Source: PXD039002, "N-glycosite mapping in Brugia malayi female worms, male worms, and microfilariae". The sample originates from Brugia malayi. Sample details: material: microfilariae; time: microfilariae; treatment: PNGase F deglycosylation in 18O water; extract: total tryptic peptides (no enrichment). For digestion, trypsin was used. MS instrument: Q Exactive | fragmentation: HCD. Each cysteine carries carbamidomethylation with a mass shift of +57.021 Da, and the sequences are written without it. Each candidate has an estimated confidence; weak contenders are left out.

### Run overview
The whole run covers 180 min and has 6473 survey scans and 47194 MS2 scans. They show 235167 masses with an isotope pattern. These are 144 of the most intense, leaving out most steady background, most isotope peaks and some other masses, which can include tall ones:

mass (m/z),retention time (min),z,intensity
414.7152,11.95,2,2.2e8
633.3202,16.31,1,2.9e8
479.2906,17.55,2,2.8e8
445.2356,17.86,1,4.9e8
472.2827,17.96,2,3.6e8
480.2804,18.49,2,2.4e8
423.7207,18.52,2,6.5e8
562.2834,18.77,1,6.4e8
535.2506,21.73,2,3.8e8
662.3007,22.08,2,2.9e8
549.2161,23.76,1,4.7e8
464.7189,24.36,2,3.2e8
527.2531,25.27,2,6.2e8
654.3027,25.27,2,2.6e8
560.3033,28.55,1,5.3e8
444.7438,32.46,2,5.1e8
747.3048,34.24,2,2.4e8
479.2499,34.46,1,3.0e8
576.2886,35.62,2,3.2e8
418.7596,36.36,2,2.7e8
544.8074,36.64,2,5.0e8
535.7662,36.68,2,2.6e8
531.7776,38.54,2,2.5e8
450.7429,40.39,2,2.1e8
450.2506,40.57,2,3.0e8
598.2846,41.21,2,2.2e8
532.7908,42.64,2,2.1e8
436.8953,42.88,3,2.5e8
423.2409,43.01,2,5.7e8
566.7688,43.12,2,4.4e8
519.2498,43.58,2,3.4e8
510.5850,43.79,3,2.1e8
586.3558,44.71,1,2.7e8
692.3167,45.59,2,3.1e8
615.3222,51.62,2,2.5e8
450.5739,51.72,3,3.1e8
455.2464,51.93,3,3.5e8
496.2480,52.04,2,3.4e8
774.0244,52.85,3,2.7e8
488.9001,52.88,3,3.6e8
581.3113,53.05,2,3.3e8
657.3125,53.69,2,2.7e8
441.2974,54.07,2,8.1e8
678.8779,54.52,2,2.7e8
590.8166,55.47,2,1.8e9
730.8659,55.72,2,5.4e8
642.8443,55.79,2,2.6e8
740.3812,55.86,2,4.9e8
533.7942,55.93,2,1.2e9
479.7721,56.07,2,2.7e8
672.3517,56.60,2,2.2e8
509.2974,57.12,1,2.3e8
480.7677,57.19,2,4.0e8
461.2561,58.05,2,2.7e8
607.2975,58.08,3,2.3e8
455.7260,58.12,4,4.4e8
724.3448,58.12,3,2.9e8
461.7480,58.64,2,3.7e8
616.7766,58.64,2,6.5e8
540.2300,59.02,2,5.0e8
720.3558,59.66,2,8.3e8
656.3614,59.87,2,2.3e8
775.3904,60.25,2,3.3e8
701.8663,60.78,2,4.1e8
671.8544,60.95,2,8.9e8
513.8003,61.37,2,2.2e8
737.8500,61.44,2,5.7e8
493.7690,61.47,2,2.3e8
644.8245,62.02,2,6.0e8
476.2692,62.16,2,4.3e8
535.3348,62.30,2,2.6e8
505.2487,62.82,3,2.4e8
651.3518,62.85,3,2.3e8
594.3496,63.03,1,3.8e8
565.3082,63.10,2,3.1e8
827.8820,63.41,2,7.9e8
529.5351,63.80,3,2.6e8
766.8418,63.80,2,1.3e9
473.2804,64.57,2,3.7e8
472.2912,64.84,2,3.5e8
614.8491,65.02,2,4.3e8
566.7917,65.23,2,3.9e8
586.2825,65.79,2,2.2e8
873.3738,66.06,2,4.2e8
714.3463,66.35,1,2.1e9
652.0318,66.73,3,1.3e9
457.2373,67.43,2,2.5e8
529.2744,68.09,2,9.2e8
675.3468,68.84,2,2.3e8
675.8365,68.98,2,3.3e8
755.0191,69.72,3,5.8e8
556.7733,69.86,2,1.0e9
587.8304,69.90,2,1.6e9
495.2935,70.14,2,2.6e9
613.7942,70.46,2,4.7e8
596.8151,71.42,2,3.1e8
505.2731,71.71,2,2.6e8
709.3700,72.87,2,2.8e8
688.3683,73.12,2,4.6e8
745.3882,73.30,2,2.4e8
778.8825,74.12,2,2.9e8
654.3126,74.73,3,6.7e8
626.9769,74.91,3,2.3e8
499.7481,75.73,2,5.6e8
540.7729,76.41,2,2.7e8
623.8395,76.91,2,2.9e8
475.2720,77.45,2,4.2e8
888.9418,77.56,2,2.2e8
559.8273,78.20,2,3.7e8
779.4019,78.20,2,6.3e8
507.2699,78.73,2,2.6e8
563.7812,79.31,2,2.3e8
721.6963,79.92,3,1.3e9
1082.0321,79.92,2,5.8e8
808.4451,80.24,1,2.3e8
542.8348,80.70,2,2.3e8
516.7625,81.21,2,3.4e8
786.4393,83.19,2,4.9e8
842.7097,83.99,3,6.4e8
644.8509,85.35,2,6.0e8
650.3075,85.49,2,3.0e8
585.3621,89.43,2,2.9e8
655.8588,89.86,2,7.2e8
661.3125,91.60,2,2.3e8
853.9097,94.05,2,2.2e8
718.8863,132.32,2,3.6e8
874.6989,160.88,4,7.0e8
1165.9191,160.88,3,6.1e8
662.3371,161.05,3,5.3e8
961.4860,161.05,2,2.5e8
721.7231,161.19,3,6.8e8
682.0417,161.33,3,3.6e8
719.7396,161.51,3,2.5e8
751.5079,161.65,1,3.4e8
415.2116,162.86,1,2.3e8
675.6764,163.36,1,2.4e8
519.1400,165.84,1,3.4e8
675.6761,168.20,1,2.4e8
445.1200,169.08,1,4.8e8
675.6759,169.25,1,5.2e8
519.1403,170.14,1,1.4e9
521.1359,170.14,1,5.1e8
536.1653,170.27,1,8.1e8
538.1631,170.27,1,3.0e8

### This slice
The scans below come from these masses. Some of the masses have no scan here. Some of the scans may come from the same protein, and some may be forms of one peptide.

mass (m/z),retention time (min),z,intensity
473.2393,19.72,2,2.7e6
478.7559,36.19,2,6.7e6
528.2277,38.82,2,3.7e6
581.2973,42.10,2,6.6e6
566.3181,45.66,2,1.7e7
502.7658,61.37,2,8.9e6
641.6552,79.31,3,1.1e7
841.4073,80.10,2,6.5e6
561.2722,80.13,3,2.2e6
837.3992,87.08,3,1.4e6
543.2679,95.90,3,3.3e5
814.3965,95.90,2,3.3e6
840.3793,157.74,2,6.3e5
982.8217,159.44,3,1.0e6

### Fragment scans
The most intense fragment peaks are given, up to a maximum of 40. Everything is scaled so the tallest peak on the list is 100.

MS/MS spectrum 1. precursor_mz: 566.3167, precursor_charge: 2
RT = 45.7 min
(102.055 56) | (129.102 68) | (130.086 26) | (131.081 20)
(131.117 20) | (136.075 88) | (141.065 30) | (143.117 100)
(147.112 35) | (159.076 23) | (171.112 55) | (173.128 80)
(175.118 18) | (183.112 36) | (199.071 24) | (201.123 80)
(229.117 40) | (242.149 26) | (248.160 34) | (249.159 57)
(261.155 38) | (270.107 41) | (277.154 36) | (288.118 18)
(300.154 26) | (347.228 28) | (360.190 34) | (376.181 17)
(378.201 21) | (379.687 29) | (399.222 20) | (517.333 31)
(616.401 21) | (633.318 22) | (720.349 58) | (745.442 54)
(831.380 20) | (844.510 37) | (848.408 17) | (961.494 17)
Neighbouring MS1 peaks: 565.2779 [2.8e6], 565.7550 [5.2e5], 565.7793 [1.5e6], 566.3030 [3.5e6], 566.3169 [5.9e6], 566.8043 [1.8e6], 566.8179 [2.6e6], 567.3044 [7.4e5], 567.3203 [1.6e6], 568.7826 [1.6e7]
Identified fragments: 147.11 -> y1, 248.16 -> y2, 347.23 -> y3, 517.33 -> y5, 616.40 -> y6, 745.44 -> y7, 844.51 -> y8, 159.08 -> b2, 288.12 -> b3, 129.10 -> y1-H2O, 130.09 -> y1-NH3, 141.07 -> b2-H2O, 270.11 -> b3-H2O, 131.08 -> a2, 300.15 -> internal EVA, 399.22 -> internal VEVA, 102.06 -> immonium E
Best hit: ASEVEVAVVTK - 99%
Source protein: Proteasome subunit alpha type-6 (Bm13674, A0A0H5S2H9)

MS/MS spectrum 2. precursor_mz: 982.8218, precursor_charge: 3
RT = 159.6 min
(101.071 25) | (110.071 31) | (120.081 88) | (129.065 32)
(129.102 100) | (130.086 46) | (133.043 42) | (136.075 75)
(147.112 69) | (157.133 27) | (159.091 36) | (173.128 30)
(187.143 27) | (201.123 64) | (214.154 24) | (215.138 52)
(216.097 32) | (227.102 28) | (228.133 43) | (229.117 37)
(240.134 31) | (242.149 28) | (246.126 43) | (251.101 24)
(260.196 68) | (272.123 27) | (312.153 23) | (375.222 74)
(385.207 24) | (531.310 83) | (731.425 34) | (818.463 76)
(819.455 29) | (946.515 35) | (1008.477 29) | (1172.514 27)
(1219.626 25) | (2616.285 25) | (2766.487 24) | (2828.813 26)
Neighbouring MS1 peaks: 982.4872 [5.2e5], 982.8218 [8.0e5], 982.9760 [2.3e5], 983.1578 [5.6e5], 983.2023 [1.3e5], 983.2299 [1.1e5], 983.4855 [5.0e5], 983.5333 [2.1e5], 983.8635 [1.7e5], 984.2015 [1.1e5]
Identified fragments: 147.11 -> y1, 260.20 -> y2, 375.22 -> y3, 531.31 -> y5, 731.43 -> y7, 818.46 -> y8, 946.52 -> y9, 1219.63 -> y11, 1172.51 -> b10, 129.10 -> y1-H2O, 130.09 -> y1-NH3, 272.12 -> internal GVD, 385.21 -> internal LGVD, 101.07 -> immonium Q, 133.04 -> immonium C(cam), 136.08 -> immonium Y
Best hit: KTDYDYEGTVQLALECLQSSLGVDLK with an M+1 precursor - 90%
Source protein: Proteasome subunit alpha type-6 (Bm13674, A0A0H5S2H9)

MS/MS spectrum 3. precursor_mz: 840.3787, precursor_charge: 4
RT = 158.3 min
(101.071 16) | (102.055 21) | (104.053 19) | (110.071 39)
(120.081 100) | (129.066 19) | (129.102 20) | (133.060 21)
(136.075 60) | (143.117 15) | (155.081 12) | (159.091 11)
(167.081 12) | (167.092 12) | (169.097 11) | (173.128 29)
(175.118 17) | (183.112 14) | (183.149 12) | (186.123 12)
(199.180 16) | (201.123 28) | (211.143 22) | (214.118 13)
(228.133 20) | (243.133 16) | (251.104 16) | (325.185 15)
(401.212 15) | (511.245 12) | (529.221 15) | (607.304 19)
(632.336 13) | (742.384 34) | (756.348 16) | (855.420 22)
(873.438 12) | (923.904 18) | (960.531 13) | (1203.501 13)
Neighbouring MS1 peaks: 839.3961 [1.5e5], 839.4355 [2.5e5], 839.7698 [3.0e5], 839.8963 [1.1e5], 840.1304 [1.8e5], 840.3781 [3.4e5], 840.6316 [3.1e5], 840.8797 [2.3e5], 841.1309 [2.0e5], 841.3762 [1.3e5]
Identified fragments: nothing assigned
Best hit: no peptide assigned

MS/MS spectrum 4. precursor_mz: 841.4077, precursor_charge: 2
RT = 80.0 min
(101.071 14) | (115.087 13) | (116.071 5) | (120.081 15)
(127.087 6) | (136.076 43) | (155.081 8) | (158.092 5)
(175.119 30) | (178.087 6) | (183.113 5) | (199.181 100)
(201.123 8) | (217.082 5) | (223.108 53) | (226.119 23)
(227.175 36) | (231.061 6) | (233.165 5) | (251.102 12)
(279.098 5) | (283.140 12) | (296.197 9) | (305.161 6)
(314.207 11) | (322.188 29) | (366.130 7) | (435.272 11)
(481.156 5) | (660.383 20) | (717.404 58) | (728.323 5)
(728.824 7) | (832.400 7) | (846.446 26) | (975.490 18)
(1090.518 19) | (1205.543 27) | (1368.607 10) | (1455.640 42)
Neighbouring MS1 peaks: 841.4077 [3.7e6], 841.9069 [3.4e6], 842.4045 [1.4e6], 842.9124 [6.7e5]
Identified fragments: 175.12 -> y1, 322.19 -> y2, 435.27 -> y3, 660.38 -> y5, 717.40 -> y6, 846.45 -> y7, 975.49 -> y8, 1090.52 -> y9, 1205.54 -> y10, 1368.61 -> y11, 1455.64 -> y12, 728.32 -> y12^2, 227.18 -> b2, 314.21 -> b3, 158.09 -> y1-NH3, 305.16 -> y2-NH3, 296.20 -> b3-H2O, 199.18 -> a2, 832.40 -> parent-H2O^2, 127.09 -> internal GP-CO, 155.08 -> internal GP, 183.11 -> internal IS-H2O, 201.12 -> internal IS, 223.11 -> internal SY-CO, 226.12 -> internal PQ, 231.06 -> internal DD, 251.10 -> internal SY, 279.10 -> internal YD, 283.14 -> internal GPQ, 366.13 -> internal SYD, 481.16 -> internal SYDD, 101.07 -> immonium Q, 120.08 -> immonium F, 136.08 -> immonium Y, 728.82 -> y12^2 isotope
Best hit: LISYDDEEGPQIFR - 99%
Source protein: Proteasome subunit alpha type-6 (Bm13674, A0A0H5S2H9)

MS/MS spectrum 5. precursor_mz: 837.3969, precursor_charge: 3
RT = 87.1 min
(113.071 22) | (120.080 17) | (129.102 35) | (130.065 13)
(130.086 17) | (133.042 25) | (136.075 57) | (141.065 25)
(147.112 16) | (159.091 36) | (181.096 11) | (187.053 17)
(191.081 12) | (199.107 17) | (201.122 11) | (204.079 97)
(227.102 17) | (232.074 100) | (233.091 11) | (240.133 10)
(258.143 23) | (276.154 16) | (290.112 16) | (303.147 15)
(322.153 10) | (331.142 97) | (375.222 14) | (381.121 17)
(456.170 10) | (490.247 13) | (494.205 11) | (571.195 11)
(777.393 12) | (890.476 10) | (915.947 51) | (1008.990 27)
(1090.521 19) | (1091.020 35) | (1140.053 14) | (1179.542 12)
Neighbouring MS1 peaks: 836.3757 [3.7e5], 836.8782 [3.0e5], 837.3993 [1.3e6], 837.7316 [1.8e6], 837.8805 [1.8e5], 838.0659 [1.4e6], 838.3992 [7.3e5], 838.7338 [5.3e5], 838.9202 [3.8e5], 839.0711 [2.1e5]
Identified fragments: 147.11 -> y1, 276.15 -> y2, 375.22 -> y3, 490.25 -> y4, 777.39 -> y7, 890.48 -> y8, 915.95 -> y16^2, 1008.99 -> y17^2, 1090.52 -> y18^2, 1140.05 -> y19^2, 232.07 -> b2, 331.14 -> b3, 494.21 -> b4, 129.10 -> y1-H2O, 130.09 -> y1-NH3, 258.14 -> y2-H2O, 133.04 -> a1, 204.08 -> a2, 303.15 -> a3, 199.11 -> internal PE-CO, 201.12 -> internal LS, 227.10 -> internal PE, 456.17 -> internal PEND, 571.20 -> internal PENDD, 136.08 -> immonium Y, 159.09 -> immonium W, 1091.02 -> y18^2 isotope
Best hit: CAVYWPENDDKLELSTVDVEK - 99%
Source protein: Bm6683 (Bm6683, A0A0H5SJU6)

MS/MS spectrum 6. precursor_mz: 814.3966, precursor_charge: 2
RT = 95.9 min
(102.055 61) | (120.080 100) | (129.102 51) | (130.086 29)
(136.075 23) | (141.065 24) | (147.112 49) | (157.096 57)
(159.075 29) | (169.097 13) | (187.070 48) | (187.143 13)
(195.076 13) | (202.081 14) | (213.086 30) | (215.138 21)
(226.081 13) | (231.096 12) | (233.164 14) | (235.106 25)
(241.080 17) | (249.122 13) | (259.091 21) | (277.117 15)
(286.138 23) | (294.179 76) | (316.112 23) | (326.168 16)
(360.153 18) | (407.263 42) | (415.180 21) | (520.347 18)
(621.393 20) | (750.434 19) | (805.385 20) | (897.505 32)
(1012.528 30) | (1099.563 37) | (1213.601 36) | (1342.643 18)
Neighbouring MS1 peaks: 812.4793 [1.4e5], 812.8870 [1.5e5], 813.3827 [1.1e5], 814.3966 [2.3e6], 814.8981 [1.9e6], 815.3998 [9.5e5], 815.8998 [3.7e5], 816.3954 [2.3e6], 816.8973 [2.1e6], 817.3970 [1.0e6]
Identified fragments: 147.11 -> y1, 294.18 -> y2, 407.26 -> y3, 520.35 -> y4, 621.39 -> y5, 750.43 -> y6, 897.51 -> y7, 1012.53 -> y8, 1099.56 -> y9, 1213.60 -> y10, 1342.64 -> y11, 157.10 -> b2, 286.14 -> b3, 415.18 -> b4, 130.09 -> y1-NH3, 129.10 -> a2, 805.39 -> parent-H2O^2, 159.08 -> internal GE-CO, 187.07 -> internal GE, 187.14 -> internal TL-CO, 202.08 -> internal NS, 213.09 -> internal ET-H2O, 215.14 -> internal TL, 231.10 -> internal ET, 241.08 -> internal EE-H2O, 249.12 -> internal FE-CO, 259.09 -> internal EE, 277.12 -> internal FE, 316.11 -> internal GEE, 102.06 -> immonium E, 120.08 -> immonium F
Best hit: VGEENSDFETLLFK - 99%
Source protein: Bm6683 (Bm6683, A0A0H5SJU6)

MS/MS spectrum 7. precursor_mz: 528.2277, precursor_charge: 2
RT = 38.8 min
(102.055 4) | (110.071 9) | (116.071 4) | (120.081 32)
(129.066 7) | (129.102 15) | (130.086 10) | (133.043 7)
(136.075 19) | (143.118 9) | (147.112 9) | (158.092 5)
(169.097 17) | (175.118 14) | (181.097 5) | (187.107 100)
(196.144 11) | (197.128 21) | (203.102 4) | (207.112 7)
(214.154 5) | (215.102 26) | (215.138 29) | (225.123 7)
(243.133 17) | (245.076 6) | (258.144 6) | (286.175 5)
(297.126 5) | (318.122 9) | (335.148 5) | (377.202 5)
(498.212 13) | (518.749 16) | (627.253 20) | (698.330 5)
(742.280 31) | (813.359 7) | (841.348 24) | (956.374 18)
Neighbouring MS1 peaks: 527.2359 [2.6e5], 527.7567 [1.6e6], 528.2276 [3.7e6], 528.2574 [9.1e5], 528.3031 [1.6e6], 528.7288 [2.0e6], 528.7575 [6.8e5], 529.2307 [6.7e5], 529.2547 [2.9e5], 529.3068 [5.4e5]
Identified fragments: 175.12 -> y1, 335.15 -> y2, 498.21 -> y3, 627.25 -> y4, 742.28 -> y5, 841.35 -> y6, 956.37 -> y7, 215.10 -> b2, 158.09 -> y1-NH3, 318.12 -> y2-NH3, 187.11 -> a2, 286.18 -> a3, 245.08 -> internal DE, 102.06 -> immonium E, 133.04 -> immonium C(cam), 136.08 -> immonium Y
Best hit: VDVDEYCR - 99%
Source protein: Bm9715, isoform a (Bm9715, A0A0J9XSZ6)

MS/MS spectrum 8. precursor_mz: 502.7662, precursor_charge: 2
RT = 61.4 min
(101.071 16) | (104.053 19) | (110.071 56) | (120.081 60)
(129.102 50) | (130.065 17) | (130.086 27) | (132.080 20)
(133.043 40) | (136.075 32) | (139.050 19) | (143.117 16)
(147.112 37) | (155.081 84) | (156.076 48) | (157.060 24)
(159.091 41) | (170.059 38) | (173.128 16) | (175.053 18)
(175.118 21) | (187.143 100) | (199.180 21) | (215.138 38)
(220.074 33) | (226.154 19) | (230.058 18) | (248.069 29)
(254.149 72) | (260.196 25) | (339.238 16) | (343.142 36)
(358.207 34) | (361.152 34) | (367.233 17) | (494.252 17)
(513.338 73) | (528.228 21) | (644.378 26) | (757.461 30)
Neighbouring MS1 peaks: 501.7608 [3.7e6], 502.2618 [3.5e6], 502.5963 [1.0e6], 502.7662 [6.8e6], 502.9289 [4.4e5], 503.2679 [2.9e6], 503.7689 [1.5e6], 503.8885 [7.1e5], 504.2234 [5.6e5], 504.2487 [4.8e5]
Identified fragments: 147.11 -> y1, 260.20 -> y2, 513.34 -> y5, 644.38 -> y6, 757.46 -> y7, 248.07 -> b2, 361.15 -> b3, 129.10 -> y1-H2O, 130.09 -> y1-NH3, 230.06 -> b2-H2O, 343.14 -> b3-H2O, 133.04 -> a1, 220.07 -> a2, 494.25 -> parent-NH3^2, 254.15 -> internal PGV, 367.23 -> internal PGVL, 104.05 -> immonium M
Best hit: CSLMPGVLK - 99%
Source protein: Bm9715, isoform a (Bm9715, A0A0J9XSZ6)

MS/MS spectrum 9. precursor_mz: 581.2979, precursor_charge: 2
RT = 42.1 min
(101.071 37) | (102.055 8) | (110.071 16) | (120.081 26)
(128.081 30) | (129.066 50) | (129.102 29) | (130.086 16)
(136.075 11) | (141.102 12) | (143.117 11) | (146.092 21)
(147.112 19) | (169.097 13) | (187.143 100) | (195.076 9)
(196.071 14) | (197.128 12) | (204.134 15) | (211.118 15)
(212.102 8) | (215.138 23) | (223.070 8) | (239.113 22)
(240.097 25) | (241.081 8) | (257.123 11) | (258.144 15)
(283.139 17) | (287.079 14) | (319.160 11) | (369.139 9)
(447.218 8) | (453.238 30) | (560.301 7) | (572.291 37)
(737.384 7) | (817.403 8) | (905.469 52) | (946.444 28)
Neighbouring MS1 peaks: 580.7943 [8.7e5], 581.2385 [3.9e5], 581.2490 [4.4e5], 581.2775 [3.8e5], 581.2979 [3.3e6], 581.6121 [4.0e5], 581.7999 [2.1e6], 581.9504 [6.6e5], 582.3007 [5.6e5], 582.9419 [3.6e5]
Identified fragments: 147.11 -> y1, 737.38 -> y6, 905.47 -> y8, 453.24 -> y8^2, 257.12 -> b2, 129.10 -> y1-H2O, 130.09 -> y1-NH3, 258.14 -> y2-H2O, 239.11 -> b2-H2O, 240.10 -> b2-NH3, 101.07 -> a1, 572.29 -> parent-H2O^2, 283.14 -> internal PAN, 102.06 -> immonium E, 120.08 -> immonium F
Best hit: QQPANSFLEK - 90%
Source protein: Proteasome subunit alpha type-6 (Bm13674, A0A0H5S2H9)

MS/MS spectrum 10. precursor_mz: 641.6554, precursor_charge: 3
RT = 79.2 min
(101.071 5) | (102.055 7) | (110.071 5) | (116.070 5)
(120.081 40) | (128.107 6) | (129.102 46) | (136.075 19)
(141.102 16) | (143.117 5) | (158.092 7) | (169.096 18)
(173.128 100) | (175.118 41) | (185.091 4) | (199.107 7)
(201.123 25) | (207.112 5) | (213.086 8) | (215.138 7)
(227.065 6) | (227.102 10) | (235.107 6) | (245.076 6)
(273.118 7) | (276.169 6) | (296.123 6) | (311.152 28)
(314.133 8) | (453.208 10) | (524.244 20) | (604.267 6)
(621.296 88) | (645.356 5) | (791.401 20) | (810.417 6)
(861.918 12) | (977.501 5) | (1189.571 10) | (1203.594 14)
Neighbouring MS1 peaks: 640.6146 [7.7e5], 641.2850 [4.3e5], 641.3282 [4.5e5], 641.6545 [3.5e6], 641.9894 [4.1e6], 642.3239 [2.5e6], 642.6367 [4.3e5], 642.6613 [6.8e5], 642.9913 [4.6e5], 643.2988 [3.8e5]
Identified fragments: 175.12 -> y1, 453.21 -> y3, 524.24 -> y4, 621.30 -> y5, 311.15 -> y5^2, 791.40 -> y7, 977.50 -> y9, 1203.59 -> y11, 861.92 -> y15^2, 201.12 -> b2, 1189.57 -> b11, 158.09 -> y1-NH3, 273.12 -> y2-NH3, 604.27 -> y5-NH3, 173.13 -> a2, 141.10 -> internal PA-CO, 169.10 -> internal PA, 199.11 -> internal PE-CO, 207.11 -> internal AY-CO, 227.07 -> internal ED-H2O, 227.10 -> internal PE, 235.11 -> internal AY, 245.08 -> internal ED, 276.17 -> internal FK, 296.12 -> internal PES-H2O, 314.13 -> internal PES, 102.06 -> immonium E, 120.08 -> immonium F, 136.08 -> immonium Y
Best hit: SLEDFKPESVGLPAYDR - 99%
Source protein: Bm9715, isoform a (Bm9715, A0A0J9XSZ6)

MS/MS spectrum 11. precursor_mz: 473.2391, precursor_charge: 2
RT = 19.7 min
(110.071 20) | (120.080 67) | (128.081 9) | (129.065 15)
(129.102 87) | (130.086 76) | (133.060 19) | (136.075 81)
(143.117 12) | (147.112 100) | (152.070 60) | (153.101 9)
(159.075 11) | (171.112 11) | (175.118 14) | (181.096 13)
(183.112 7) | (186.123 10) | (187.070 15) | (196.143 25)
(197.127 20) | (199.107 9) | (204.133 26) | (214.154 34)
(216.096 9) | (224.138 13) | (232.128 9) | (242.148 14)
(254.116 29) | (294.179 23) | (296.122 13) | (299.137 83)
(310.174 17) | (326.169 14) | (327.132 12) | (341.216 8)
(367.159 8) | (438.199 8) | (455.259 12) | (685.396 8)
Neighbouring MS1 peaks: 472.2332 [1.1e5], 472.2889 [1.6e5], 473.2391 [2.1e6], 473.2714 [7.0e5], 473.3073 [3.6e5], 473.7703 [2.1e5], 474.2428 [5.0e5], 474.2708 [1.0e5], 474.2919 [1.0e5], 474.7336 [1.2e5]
Identified fragments: nothing assigned
Best hit: unidentified

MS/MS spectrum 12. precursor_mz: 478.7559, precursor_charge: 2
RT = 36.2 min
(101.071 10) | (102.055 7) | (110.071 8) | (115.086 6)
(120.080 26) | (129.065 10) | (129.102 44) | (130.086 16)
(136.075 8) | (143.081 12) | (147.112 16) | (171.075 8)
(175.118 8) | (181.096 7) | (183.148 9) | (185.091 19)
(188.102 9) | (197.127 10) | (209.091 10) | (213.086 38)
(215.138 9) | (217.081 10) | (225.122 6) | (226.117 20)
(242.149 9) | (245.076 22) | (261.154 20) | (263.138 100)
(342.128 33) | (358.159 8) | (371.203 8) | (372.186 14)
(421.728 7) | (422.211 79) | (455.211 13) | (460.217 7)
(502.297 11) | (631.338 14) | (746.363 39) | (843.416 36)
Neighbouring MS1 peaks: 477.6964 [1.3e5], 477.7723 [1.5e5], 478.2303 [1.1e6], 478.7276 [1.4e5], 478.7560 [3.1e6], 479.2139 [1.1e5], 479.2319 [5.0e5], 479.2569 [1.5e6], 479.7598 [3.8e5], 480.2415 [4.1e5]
Identified fragments: 147.11 -> y1, 261.15 -> y2, 502.30 -> y4, 631.34 -> y5, 746.36 -> y6, 843.42 -> y7, 422.21 -> y7^2, 455.21 -> b4, 129.10 -> y1-H2O, 130.09 -> y1-NH3, 371.20 -> y3-H2O, 372.19 -> y3-NH3, 183.15 -> a2, 342.13 -> internal PDE, 358.16 -> internal DEL, 101.07 -> immonium Q, 102.06 -> immonium E
Best hit: IPDELQNK - 99%
Source protein: Bm9715, isoform a (Bm9715, A0A0J9XSZ6)

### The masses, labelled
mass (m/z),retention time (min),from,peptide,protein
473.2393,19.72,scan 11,unassigned,-
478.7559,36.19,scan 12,IPDELQNK,"Bm9715, isoform a (A0A0J9XSZ6)"
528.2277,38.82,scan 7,VDVDEYCR,"Bm9715, isoform a (A0A0J9XSZ6)"
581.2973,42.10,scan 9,QQPANSFLEK,Proteasome subunit alpha type-6 (A0A0H5S2H9)
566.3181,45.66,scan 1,ASEVEVAVVTK,Proteasome subunit alpha type-6 (A0A0H5S2H9)
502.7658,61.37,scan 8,CSLMPGVLK,"Bm9715, isoform a (A0A0J9XSZ6)"
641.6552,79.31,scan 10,SLEDFKPESVGLPAYDR,"Bm9715, isoform a (A0A0J9XSZ6)"
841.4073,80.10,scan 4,LISYDDEEGPQIFR,Proteasome subunit alpha type-6 (A0A0H5S2H9)
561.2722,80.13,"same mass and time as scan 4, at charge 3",LISYDDEEGPQIFR,Proteasome subunit alpha type-6 (A0A0H5S2H9)
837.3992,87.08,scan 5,CAVYWPENDDKLELSTVDVEK,Bm6683 (A0A0H5SJU6)
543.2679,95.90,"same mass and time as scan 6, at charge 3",VGEENSDFETLLFK,Bm6683 (A0A0H5SJU6)
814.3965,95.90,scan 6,VGEENSDFETLLFK,Bm6683 (A0A0H5SJU6)
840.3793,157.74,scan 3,unassigned,-
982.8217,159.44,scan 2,KTDYDYEGTVQLALECLQSSLGVDLK with an M+1 precursor,Proteasome subunit alpha type-6 (A0A0H5S2H9)

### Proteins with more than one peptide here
- Scans 1, 2, 4 and 9: 4 peptides of Proteasome subunit alpha type-6 (Bm13674, A0A0H5S2H9). These scans cover residues 1194-1207, 1226-1235 and 1240-1276 of its 1300 residues.
- Scans 5 and 6: 2 peptides of Bm6683 (Bm6683, A0A0H5SJU6). These scans cover residues 126-160 of its 304 residues.
- Scans 7, 8, 10 and 12: 4 peptides of Bm9715, isoform a (Bm9715, A0A0J9XSZ6). These scans cover residues 89-96, 109-117, 224-231 and 238-254 of its 258 residues.